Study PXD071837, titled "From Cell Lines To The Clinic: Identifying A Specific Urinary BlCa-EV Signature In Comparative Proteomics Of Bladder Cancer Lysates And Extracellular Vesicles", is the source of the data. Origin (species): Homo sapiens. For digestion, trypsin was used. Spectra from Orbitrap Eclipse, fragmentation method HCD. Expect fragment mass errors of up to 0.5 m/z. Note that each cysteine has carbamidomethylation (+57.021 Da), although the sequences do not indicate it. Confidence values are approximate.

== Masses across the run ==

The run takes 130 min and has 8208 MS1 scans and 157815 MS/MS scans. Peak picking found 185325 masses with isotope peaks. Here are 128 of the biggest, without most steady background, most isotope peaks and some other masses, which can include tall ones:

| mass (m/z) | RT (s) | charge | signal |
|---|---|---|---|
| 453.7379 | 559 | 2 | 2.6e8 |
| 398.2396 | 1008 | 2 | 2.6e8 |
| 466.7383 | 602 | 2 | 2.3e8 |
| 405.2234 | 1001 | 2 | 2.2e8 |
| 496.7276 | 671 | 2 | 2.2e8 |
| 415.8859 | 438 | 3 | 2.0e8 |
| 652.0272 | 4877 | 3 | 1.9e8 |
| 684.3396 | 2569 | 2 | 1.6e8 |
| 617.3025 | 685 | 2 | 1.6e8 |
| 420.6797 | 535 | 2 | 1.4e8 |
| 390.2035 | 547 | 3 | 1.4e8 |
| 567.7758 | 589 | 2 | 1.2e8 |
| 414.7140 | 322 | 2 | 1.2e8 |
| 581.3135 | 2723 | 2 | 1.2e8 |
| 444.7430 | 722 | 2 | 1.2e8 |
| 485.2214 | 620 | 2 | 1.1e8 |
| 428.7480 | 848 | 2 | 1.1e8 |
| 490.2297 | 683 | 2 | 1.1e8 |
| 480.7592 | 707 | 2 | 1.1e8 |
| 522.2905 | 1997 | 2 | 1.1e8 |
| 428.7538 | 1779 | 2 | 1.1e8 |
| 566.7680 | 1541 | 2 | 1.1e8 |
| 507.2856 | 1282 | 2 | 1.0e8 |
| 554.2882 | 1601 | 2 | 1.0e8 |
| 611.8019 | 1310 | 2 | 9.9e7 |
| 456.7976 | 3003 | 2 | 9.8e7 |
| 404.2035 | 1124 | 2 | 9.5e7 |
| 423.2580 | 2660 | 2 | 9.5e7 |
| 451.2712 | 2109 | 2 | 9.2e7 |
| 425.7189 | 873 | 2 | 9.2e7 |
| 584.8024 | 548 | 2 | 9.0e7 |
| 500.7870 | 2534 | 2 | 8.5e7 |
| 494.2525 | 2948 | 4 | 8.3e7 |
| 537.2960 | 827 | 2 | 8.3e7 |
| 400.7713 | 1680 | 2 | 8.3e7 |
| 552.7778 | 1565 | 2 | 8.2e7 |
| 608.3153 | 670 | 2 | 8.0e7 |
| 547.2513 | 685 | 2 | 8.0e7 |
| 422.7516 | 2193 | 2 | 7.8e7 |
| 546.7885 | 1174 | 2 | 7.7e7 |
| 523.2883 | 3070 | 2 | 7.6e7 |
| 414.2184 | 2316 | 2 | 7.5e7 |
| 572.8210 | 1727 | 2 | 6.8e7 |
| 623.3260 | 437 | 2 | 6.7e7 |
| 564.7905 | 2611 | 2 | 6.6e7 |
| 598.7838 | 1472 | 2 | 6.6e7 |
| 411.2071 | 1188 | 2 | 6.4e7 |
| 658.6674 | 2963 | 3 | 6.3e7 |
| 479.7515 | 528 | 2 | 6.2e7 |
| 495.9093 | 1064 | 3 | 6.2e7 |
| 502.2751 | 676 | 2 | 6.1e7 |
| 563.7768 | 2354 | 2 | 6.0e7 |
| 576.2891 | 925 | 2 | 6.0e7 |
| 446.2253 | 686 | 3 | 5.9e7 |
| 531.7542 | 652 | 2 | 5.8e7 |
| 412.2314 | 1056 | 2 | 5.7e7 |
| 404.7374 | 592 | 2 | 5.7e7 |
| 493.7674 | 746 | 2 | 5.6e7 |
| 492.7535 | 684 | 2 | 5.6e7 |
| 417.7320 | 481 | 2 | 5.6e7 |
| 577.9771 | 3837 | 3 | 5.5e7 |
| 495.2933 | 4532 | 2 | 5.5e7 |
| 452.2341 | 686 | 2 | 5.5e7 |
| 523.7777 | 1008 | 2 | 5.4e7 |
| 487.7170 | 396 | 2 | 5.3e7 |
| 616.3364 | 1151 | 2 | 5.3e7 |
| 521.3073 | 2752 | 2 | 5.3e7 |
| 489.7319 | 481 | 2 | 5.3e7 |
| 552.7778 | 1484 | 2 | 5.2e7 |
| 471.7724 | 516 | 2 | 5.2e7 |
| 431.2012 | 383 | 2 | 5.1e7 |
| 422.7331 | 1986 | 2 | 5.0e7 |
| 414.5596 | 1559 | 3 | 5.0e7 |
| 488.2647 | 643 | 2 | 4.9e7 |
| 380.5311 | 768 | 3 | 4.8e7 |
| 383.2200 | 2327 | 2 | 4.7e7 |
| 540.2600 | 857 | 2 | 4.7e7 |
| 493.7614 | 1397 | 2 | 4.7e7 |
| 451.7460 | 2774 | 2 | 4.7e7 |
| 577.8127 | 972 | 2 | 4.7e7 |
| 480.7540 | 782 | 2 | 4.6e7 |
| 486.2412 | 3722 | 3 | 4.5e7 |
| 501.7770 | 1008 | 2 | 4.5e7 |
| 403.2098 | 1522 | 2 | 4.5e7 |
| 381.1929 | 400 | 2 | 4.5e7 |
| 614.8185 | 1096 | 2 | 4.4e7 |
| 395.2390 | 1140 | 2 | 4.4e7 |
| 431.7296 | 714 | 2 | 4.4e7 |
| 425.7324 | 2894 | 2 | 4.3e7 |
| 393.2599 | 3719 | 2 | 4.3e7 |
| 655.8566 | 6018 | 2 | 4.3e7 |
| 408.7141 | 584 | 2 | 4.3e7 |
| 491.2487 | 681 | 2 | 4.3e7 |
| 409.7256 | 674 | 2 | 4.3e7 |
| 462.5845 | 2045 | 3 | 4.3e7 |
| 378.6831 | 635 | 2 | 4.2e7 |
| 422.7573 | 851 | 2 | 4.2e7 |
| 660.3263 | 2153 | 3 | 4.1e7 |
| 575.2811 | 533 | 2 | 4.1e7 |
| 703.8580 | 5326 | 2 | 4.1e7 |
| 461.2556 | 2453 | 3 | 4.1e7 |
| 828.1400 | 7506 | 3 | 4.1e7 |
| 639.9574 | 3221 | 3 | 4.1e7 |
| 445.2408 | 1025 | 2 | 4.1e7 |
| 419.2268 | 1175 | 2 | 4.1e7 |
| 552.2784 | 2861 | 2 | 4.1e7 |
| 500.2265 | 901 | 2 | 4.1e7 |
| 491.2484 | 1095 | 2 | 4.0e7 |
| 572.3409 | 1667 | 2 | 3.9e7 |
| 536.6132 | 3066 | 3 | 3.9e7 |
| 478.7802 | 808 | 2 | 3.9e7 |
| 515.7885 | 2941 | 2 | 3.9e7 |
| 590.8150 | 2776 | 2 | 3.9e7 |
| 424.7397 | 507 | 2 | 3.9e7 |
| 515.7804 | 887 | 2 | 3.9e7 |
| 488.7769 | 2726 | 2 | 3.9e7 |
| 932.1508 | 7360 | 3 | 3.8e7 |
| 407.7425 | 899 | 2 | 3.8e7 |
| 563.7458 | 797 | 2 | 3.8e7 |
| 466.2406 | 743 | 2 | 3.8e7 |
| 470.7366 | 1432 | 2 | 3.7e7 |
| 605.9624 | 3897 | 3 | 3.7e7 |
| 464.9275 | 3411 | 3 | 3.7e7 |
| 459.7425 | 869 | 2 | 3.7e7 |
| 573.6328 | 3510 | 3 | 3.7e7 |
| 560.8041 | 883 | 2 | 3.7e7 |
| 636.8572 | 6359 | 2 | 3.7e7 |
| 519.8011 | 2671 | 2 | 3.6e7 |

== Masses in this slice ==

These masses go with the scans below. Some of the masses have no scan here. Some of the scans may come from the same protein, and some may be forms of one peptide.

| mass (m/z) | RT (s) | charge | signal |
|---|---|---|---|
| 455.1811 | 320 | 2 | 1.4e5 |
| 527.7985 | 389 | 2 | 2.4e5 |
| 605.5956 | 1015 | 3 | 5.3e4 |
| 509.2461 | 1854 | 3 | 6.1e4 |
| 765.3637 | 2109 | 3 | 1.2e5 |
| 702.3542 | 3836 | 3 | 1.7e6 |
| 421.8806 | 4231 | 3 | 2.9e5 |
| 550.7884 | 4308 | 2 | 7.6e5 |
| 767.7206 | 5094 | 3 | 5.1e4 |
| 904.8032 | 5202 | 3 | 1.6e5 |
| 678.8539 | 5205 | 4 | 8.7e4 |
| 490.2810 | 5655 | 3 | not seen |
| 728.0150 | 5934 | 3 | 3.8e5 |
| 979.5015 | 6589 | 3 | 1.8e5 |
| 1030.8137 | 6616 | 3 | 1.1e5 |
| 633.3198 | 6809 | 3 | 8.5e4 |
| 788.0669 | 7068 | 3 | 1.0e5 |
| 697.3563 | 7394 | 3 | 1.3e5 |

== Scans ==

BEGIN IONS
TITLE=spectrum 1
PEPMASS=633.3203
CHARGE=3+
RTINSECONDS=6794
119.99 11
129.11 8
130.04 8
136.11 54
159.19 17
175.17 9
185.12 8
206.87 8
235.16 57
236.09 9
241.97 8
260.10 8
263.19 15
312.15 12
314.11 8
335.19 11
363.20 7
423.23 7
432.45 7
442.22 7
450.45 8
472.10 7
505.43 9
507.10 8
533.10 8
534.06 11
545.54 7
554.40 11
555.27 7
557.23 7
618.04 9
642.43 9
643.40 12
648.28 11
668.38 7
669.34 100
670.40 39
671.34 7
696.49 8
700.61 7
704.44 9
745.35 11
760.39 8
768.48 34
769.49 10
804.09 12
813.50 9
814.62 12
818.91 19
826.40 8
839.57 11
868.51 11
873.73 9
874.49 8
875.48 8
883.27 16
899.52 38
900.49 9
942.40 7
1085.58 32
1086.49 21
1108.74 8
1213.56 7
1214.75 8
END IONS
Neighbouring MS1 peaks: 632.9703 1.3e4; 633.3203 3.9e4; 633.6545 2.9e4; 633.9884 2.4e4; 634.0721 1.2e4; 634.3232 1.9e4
Peaks accounted for:
119.99,immonium F
136.11,immonium Y
159.19,immonium W
175.17,y1
235.16,a2
263.19,b2
312.15,y2
335.19,y5^2
423.23,a4
450.45,y7^2
554.40,y4-18
669.34,y5
670.40,y5 isotope
768.48,y6
769.49,y6 isotope
813.50,b7
818.91,y13^2
899.52,y7
900.49,y7 isotope
1085.58,y8
1086.49,y8 isotope
1213.56,y9
Proposed peptide: YVTSAYQWMVPFLHR (99%)
Source protein: NBAS subunit of NRZ tethering complex (NBAS, A2RRP1)

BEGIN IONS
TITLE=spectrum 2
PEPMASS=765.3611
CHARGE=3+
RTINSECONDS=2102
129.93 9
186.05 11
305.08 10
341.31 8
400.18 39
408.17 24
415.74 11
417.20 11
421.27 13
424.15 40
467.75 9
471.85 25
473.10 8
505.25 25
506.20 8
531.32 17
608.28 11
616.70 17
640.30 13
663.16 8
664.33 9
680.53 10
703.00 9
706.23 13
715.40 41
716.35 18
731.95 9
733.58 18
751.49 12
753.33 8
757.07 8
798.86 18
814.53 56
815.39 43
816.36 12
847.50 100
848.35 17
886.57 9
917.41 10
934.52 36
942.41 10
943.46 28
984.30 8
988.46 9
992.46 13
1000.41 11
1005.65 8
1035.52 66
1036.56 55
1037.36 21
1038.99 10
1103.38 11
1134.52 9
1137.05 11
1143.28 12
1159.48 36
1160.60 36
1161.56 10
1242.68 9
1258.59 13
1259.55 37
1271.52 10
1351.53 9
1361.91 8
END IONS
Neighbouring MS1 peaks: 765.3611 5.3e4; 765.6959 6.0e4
Peaks accounted for:
305.08,y3
400.18,b3
424.15,y9^2
467.75,y10^2
471.85,b8^2
505.25,y5
506.20,y5 isotope
680.53,b12^2
715.40,b6
716.35,b6 isotope
814.53,b7
847.50,y9
848.35,y9 isotope
934.52,y10
942.41,b8
1035.52,y11
1036.56,y11 isotope
1134.52,y12
1159.48,b10
1258.59,b11
1351.53,y14
Proposed peptide: RQDSDLVQCGVTSPSSAEATGK isolated at M+1 (30%); alternatively RQDSDLVQ[Deamidated]CGVTSPSSAEATGK (30%); alternatively RQ[Deamidated]DSDLVQCGVTSPSSAEATGK (15%)
Source protein: Chromobox protein homolog 8 (CBX8, Q9HC52), if the peptide is right

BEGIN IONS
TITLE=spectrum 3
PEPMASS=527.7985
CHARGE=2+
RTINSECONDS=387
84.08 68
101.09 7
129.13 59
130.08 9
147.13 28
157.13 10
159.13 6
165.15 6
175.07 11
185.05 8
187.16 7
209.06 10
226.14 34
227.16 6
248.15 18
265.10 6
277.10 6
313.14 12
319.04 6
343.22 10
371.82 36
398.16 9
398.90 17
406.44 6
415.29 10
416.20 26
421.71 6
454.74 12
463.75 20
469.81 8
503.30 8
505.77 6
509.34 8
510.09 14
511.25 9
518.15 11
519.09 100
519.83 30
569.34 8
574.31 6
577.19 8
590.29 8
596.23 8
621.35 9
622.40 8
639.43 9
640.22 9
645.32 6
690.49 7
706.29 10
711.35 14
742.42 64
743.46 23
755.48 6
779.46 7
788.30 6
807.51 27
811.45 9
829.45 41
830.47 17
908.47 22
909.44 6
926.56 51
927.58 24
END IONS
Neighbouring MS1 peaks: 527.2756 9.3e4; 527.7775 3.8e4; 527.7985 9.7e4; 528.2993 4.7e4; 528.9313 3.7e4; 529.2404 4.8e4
Peaks accounted for:
101.09,a1
129.13,y1-18
147.13,y1
209.06,b2-17
226.14,b2
248.15,y2
313.14,b3
371.82,y8^2
398.16,y4-18
415.29,y9^2
416.20,y4
454.74,b10^2 or y10-18^2
463.75,y10^2
503.30,y5
519.09,parent-18^2
574.31,y6
621.35,b7-18
639.43,b7
645.32,y7
742.42,y8
743.46,y8 isotope
779.46,a9
807.51,b9
811.45,y9-18
829.45,y9
830.47,y9 isotope
908.47,b10
926.56,y10
927.58,y10 isotope
Proposed peptide: KPSPAASPATK (99%)
Source protein: MICAL-like protein 1 (MICALL1, Q8N3F8)

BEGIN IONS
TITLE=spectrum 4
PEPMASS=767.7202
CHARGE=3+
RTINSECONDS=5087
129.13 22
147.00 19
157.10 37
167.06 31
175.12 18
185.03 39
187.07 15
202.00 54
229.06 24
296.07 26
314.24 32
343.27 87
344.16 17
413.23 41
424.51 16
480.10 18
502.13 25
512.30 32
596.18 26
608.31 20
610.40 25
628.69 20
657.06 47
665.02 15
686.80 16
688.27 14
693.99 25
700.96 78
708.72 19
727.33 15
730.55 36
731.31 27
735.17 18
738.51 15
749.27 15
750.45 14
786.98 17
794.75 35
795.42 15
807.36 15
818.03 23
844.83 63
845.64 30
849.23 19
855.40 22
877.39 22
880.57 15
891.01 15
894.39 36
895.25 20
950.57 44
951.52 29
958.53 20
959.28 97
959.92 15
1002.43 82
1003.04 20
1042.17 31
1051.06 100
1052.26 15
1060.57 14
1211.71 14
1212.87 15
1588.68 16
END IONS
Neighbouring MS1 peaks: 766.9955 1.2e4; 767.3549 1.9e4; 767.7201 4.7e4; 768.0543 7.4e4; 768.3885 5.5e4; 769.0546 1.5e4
Peaks accounted for:
129.13,y1-18
147.00,y1
185.03,b2-17
202.00,b2
229.06,y2-17 or y4^2
343.27,y3
596.18,b6-18 or b11^2
610.40,y6
657.06,y12^2
700.96,y19^3
730.55,y13^2
738.51,y7
794.75,y14^2
844.83,y15^2
894.39,y16^2
950.57,y9
951.52,y9 isotope
958.53,y17^2
1002.43,y18^2
1211.71,y11
1588.68,y14
Proposed peptide: SNPSEVVEFTTCPDKPGIPVK (99%)
Source protein: Fibronectin type-III domain-containing protein 3A (FNDC3A, Q9Y2H6)

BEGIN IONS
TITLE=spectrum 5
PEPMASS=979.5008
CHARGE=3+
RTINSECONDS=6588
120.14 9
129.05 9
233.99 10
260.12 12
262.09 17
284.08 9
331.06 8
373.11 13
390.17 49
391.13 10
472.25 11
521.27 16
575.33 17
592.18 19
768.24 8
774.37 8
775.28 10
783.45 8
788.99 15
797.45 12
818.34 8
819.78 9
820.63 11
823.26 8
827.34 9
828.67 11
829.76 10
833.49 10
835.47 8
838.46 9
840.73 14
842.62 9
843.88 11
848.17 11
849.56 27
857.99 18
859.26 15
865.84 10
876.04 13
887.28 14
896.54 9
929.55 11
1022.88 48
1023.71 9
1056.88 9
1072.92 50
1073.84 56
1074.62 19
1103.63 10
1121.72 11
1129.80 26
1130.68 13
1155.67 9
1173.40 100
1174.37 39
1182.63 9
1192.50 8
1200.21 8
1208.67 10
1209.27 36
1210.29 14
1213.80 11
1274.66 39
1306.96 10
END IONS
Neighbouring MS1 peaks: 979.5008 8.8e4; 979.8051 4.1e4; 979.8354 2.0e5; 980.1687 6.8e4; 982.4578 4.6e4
Peaks accounted for:
120.14,immonium F
129.05,y1-18
233.99,a2
260.12,y2
262.09,b2
373.11,b3-17
390.17,b3
391.13,b3 isotope
521.27,b4
592.18,b5
774.37,b7-18
775.28,b7-17
887.28,y16^2
929.55,y8
1022.88,y19^2
1072.92,y20^2
1129.80,y21^2
1155.67,y11-17
1173.40,y22^2
1208.67,y23^2
1274.66,y24^2
Proposed peptide: NFQMASITSPSLVVECGGERVESVVIK (90%)
Source protein: Myoferlin (MYOF, Q9NZM1)

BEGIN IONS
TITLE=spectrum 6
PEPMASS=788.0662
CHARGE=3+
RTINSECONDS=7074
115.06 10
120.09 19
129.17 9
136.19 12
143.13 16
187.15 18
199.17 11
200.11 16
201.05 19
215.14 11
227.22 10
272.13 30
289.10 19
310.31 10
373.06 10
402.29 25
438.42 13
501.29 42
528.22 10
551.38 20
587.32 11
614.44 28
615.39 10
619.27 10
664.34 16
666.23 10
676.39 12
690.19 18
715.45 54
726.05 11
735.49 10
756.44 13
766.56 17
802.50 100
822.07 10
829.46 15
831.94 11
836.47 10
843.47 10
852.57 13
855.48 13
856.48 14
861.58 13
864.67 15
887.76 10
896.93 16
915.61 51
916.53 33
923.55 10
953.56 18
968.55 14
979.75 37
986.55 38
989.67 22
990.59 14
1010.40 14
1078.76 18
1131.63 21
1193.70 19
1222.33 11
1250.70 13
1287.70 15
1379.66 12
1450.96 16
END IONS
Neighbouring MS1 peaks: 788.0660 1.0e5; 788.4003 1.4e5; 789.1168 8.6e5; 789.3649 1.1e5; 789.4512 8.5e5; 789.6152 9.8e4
Peaks accounted for:
115.06,a2
120.09,immonium F
129.17,y1-18
136.19,immonium Y
143.13,b2
272.13,b3
310.31,y5^2
619.27,y5
756.44,y6
822.07,y14-18^2
855.48,y7
856.48,b9-18
887.76,y15^2
915.61,y16^2
968.55,y8
989.67,y17^2
1131.63,y9
Proposed peptide: AAELFGLTAEEVYLVHDELDK (99%)
Source protein: Peptidyl-tRNA hydrolase (PTRH1, Q86Y79)

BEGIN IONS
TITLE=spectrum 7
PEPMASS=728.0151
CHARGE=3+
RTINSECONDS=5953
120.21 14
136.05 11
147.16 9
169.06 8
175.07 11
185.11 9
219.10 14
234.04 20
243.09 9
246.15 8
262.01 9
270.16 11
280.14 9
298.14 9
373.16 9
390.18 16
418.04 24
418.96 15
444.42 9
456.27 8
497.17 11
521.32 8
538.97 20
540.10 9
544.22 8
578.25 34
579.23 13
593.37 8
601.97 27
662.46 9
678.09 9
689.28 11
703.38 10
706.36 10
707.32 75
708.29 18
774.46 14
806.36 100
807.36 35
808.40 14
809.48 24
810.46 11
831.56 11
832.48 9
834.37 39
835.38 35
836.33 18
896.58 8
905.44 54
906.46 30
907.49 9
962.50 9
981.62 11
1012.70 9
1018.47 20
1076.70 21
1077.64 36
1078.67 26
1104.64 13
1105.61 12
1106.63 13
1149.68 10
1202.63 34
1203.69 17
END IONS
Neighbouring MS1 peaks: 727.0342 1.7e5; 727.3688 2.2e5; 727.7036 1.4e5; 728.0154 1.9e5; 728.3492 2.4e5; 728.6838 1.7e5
Compared with scan 5, the neutral mass is about 754.46 Da lighter. Shared peaks include scan 5's b2, b3 and b4. Moved by the same mass, divided by the ion's charge: that scan's y8 to 175.07 (y1 here), y23^2 to 831.56 (y16^2 here).
Peaks accounted for:
120.21,immonium F
175.07,y1
262.01,b2
373.16,b3-17
390.18,b3
521.32,b4
578.25,y5
579.23,y5 isotope
601.97,y11^2
689.28,y6-18 or b13^2
707.32,y6
708.29,y6 isotope
774.46,b7-18
806.36,y7
807.36,y7 isotope
831.56,y16^2
905.44,y8
906.46,y8 isotope
962.50,b9-18
1018.47,y9
1077.64,b10
1078.67,b10 isotope
1202.63,y11
1203.69,y11 isotope
Proposed peptide: NFQMASITSPSLVVECGGER (99%)
Source protein: Myoferlin (MYOF, Q9NZM1)

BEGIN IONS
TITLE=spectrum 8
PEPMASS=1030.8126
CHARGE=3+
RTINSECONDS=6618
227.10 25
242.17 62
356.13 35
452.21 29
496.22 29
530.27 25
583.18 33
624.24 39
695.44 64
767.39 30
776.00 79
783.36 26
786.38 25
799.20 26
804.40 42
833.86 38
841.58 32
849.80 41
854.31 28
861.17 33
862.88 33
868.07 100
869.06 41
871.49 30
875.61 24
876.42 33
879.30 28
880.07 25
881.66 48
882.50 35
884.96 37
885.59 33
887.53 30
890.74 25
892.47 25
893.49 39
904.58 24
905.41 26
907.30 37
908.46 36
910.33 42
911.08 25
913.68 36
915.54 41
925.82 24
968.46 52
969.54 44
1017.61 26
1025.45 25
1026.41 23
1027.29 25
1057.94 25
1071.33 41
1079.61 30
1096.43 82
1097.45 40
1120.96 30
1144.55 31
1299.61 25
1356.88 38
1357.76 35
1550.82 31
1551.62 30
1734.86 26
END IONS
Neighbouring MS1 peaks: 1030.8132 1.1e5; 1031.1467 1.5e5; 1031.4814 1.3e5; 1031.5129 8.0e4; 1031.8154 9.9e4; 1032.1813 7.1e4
Peaks accounted for:
242.17,b2
452.21,b4
496.22,y4
624.24,y5
695.44,y6
776.00,y13^2
868.07,y15^2
881.66,y7
882.50,y7 isotope
968.46,y8
1079.61,y9-17
1096.43,y9
1097.45,y9 isotope
1356.88,b12
1357.76,b12 isotope
1550.82,y13
1551.62,y13 isotope
1734.86,y15
Proposed peptide: LQPLPSCEVCATPSPEEVQSWAQSFDK (90%)
Source protein: Regulator of G-protein signaling 19 (RGS19, P49795)

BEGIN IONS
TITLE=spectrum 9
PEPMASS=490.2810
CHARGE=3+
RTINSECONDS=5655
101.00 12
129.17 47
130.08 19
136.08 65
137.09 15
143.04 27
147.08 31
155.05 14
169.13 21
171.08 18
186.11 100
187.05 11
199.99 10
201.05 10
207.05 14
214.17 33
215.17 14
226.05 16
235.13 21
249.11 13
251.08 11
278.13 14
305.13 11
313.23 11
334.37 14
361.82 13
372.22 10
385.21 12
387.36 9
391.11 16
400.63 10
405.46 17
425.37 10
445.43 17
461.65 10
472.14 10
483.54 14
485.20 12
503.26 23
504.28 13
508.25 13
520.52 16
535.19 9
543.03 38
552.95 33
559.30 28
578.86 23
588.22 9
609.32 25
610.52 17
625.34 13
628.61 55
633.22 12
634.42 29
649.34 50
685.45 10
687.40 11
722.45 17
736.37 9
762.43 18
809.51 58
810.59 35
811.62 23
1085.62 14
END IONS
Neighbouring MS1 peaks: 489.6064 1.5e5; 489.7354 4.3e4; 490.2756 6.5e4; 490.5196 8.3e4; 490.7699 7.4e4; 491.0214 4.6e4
Peaks accounted for:
136.08,immonium Y
186.11,a2
214.17,b2
313.23,b3
361.82,y6^2
385.21,y3
405.46,y7^2
472.14,y4
543.03,b10^2
578.86,y10^2
609.32,y5
628.61,y11^2
722.45,y6
809.51,y7
810.59,y7 isotope
1085.62,y9
Proposed peptide: NVVAYISLHSPIR (99%)
Source protein: Inactive N-acetylated-alpha-linked acidic dipeptidase-like protein 2 (NAALADL2, Q58DX5)

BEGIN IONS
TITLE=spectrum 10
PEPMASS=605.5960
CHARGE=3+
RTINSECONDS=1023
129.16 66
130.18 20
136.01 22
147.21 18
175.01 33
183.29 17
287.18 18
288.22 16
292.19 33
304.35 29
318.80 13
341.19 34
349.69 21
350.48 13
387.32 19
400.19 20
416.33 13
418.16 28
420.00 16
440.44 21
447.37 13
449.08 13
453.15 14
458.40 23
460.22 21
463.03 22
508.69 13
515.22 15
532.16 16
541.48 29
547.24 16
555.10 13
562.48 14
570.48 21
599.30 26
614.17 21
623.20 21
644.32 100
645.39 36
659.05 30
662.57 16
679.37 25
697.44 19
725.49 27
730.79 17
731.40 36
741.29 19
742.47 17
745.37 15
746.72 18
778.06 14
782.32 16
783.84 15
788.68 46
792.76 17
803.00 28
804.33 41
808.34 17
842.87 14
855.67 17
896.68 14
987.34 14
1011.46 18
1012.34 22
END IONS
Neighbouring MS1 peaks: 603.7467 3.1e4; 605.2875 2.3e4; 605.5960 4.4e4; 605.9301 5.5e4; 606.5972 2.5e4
Peaks accounted for:
129.16,b2
175.01,y1
400.19,b4
418.16,y3
449.08,b9^2
515.22,b5
547.24,y4
644.32,y5
645.39,y5 isotope
725.49,b7
782.32,b8
804.33,y6
1011.46,b10
Proposed peptide: AGDRDPLGNDCPEQDR (99%)
Source protein: UbiA prenyltransferase domain-containing protein 1 (UBIAD1, Q9Y5Z9)

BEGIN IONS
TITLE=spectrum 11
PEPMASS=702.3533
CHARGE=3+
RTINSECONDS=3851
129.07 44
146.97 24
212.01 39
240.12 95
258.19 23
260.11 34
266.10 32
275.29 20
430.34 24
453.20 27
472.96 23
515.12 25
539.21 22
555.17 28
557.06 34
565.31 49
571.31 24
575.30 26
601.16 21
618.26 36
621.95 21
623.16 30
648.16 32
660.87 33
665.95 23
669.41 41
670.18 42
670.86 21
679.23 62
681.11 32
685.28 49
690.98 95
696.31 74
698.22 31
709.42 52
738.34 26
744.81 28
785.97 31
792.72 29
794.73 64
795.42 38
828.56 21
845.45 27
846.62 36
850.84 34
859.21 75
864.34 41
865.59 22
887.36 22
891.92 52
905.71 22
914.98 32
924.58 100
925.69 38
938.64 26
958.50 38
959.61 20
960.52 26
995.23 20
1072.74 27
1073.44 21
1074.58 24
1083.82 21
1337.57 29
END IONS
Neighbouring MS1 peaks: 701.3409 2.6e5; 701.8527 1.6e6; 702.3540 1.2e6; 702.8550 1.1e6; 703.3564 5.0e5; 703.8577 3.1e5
Peaks accounted for:
129.07,y1-18
146.97,y1
258.19,b2
260.11,y2
539.21,b13^3
601.16,y10^2 or y5-17
618.26,y5
621.95,b10-18^2
669.41,y11^2
696.31,parent-18^3
738.34,y12^2
744.81,b12^2
794.73,y13^2
845.45,y7
859.21,y14^2
887.36,b7-18
924.58,y15^2
958.50,y8
959.61,y8 isotope
1072.74,y9
1337.57,y11
Proposed peptide: EQMELHHQNLNLQETLK (99%)
Source protein: Oxidized low-density lipoprotein receptor 1 (OLR1, P78380)

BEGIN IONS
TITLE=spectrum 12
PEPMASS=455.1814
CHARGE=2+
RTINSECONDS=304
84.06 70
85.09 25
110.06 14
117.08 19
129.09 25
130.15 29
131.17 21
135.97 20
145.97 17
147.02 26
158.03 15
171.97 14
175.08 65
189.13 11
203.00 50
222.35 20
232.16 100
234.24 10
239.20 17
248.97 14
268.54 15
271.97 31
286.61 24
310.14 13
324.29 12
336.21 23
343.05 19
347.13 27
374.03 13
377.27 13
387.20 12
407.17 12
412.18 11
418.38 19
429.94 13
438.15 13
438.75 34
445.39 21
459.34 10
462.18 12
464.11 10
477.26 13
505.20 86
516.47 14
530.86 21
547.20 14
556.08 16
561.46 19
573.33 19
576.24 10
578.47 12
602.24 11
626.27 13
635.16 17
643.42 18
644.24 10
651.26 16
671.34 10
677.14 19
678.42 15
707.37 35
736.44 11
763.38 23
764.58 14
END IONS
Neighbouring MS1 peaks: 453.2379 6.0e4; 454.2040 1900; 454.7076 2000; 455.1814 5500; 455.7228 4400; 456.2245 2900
Peaks accounted for:
158.03,y1-17
175.08,y1 or a2
203.00,b2
232.16,y2
271.97,b3-18
347.13,y3
505.20,y5
602.24,y6-18
707.37,y7
Proposed peptide: DSSDSADGR (99%)
Source protein: Cleavage and polyadenylation specificity factor subunit 7 (CPSF7, Q8N684)

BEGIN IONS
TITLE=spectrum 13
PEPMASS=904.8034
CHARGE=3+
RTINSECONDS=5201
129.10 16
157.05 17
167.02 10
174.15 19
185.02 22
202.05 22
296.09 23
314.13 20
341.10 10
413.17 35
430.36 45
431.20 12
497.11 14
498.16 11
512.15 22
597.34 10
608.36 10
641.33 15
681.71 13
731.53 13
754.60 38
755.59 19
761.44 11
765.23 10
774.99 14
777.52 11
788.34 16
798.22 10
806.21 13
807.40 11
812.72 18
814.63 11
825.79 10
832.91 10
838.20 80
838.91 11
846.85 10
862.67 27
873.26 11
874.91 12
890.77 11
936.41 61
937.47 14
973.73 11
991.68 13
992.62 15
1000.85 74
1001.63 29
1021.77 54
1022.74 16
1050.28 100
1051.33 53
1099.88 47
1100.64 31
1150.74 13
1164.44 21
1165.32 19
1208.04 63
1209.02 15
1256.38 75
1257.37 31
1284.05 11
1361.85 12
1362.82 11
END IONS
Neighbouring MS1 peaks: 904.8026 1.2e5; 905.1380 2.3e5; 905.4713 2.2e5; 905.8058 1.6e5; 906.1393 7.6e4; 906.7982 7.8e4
Against scan 4, this peptide measures about 411.25 Da heavier. The peaks in common include that scan's b2. Moved by the same mass, divided by the ion's charge: that scan's y3 to 754.60 (y7 here), y6 to 1021.77 (y10 here), y9 to 1361.85 (y13 here), y12^2 to 862.67 (y16^2 here), y13^2 to 936.41 (y17^2 here).
Peaks accounted for:
129.10,y1-18
174.15,a2
202.05,b2
430.36,y4
431.20,y4 isotope
597.34,b6-17
681.71,y13^2
754.60,y7
755.59,y7 isotope
761.44,y14^2
846.85,b15^2
862.67,y16^2
936.41,y17^2
1000.85,y18^2
1021.77,y10
1022.74,y10 isotope
1050.28,y19^2
1099.88,y20^2
1164.44,y21^2
1208.04,y22^2
1256.38,y23^2
1284.05,b24^2
1361.85,y13
1362.82,y13 isotope
Proposed peptide: SNPSEVVEFTTCPDKPGIPVKPSVK (99%)
Source protein: Fibronectin type-III domain-containing protein 3A (FNDC3A, Q9Y2H6)

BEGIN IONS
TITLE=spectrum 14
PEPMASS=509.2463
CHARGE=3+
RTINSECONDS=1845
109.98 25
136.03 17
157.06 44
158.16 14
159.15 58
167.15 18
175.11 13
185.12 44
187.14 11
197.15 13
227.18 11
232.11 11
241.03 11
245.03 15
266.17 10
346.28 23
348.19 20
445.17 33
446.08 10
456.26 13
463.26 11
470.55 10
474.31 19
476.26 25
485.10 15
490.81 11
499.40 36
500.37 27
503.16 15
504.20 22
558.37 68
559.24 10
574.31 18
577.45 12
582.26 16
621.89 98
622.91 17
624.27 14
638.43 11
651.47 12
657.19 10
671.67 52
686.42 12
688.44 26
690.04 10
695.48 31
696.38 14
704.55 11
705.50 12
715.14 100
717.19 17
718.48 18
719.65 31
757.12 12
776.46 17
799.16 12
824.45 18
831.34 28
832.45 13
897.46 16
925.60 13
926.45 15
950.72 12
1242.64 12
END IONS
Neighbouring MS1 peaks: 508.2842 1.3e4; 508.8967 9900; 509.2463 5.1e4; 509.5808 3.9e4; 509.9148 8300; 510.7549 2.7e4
Peaks accounted for:
109.98,immonium H
157.06,a2 or y1-18
167.15,b2-18
175.11,y1
185.12,b2
232.11,y2
266.17,b3-18
346.28,y3
445.17,y4
446.08,y4 isotope
463.26,y8^2
558.37,y5
559.24,y5 isotope
621.89,y11^2
671.67,y12^2
695.48,y6
696.38,y6 isotope
715.14,y13^2
824.45,y7
831.34,b8
832.45,b8 isotope
925.60,y8
1242.64,y11
Proposed peptide: PSVSDDTEHLVNGR (99%)
Source protein: Isoform Beta-4A of Integrin beta-4 (ITGB4, P16144-2) (or a close relative)

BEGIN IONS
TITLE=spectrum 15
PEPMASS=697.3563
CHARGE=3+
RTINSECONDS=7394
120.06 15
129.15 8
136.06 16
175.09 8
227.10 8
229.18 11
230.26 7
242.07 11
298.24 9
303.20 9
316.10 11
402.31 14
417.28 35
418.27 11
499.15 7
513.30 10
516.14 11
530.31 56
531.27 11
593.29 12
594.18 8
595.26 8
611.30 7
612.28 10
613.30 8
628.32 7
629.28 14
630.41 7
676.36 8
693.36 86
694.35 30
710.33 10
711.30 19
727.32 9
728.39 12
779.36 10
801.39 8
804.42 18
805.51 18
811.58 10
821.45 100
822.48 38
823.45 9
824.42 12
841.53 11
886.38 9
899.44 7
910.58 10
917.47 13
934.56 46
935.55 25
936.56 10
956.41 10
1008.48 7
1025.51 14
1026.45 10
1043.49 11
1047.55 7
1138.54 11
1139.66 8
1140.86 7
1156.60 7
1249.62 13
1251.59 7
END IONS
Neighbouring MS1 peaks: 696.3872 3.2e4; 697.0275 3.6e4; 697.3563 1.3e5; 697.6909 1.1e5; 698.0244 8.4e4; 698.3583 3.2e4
Peaks accounted for:
136.06,immonium Y
175.09,y1
303.20,y2
417.28,y3
418.27,y3 isotope
499.15,b5-17
513.30,y4-17 or b10-18^2
516.14,b5
530.31,y4
531.27,y4 isotope
611.30,b6-18
612.28,b6-17
629.28,b6
630.41,b6 isotope
676.36,y5-17
693.36,y5
694.35,y5 isotope
710.33,b7-18
711.30,b7-17
728.39,b7
804.42,y6-17
821.45,y6
822.48,y6 isotope
824.42,b8-17
841.53,b8
917.47,y7-17
934.56,y7
935.55,y7 isotope
956.41,b9
1025.51,b10-18
1026.45,b10-18 isotope
1043.49,b10
1047.55,y8
1138.54,b11-18
1139.66,b11-18 isotope
1156.60,b11
1249.62,y10
1251.59,b12-18
Proposed peptide: NN[Deamidated]DGNLVIDSLLQYINQR (45%); alternatively N[Deamidated]NDGNLVIDSLLQYINQR (40%); alternatively NNDGN[Deamidated]LVIDSLLQYINQR (10%)
These differ only in where the modification sits.
Source protein: Mesoderm-specific transcript homolog protein (MEST, Q5EB52)

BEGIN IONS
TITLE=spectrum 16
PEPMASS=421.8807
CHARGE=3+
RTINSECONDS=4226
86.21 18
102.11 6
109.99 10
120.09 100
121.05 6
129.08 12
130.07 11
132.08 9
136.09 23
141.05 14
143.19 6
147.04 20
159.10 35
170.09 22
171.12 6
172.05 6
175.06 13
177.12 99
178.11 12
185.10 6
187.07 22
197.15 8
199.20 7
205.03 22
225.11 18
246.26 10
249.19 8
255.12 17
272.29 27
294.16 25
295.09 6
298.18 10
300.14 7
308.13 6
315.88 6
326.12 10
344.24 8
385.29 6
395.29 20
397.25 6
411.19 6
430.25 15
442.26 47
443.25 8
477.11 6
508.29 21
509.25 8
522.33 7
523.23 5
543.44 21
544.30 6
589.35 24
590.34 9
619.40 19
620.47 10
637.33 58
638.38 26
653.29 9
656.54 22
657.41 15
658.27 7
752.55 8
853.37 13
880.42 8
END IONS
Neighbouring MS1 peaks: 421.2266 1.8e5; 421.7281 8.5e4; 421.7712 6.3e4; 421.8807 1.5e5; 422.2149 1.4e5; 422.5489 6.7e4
Peaks accounted for:
86.21,immonium L/I
109.99,immonium H
120.09,immonium F
136.09,immonium Y
159.10,immonium W
175.06,y1
246.26,a2
255.12,y2-17
272.29,y2
385.29,y3
411.19,b3
442.26,y4
443.25,y4 isotope
589.35,y5
590.34,y5 isotope
752.55,y6
853.37,y7
Proposed peptide: WSHTYFGLPR (99%)
Source protein: Plasmanylethanolamine desaturase 1 (PEDS1, A5PLL7) (or a close relative)

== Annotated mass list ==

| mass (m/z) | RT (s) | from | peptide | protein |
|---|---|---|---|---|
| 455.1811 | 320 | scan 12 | DSSDSADGR | CPSF7 |
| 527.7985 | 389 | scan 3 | KPSPAASPATK | MICALL1 |
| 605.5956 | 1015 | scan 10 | AGDRDPLGNDCPEQDR | UBIAD1 |
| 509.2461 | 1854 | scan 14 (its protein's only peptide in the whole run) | PSVSDDTEHLVNGR | ITGB4 (or a close relative) (rests on one peptide) |
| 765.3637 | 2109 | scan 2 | RQDSDLVQCGVTSPSSAEATGK isolated at M+1 (only a guess) | CBX8, if the peptide is right |
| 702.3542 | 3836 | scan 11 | EQMELHHQNLNLQETLK | OLR1 |
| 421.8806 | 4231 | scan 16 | WSHTYFGLPR | PEDS1 (or a close relative) |
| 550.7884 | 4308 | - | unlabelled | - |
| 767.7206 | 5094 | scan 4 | SNPSEVVEFTTCPDKPGIPVK | FNDC3A |
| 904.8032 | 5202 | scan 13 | SNPSEVVEFTTCPDKPGIPVKPSVK | FNDC3A |
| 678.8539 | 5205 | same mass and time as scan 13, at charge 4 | SNPSEVVEFTTCPDKPGIPVKPSVK | FNDC3A |
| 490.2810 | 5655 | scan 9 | NVVAYISLHSPIR | NAALADL2 |
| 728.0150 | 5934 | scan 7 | NFQMASITSPSLVVECGGER | MYOF |
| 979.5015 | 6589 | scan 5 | NFQMASITSPSLVVECGGERVESVVIK | MYOF |
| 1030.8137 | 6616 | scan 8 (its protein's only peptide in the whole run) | LQPLPSCEVCATPSPEEVQSWAQSFDK | RGS19 (rests on one peptide) |
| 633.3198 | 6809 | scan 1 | YVTSAYQWMVPFLHR | NBAS |
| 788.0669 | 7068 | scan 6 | AAELFGLTAEEVYLVHDELDK | PTRH1 |
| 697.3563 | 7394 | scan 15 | NN[Deamidated]DGNLVIDSLLQYINQR (site uncertain) | MEST |

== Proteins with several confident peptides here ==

- Scans 4 and 13: 2 peptides of Fibronectin type-III domain-containing protein 3A (FNDC3A, Q9Y2H6). These scans cover residues 549-573 of its 1198 residues.
- Scans 5 and 7: 2 peptides of Myoferlin (MYOF, Q9NZM1). These scans cover residues 1318-1344 of its 2061 residues.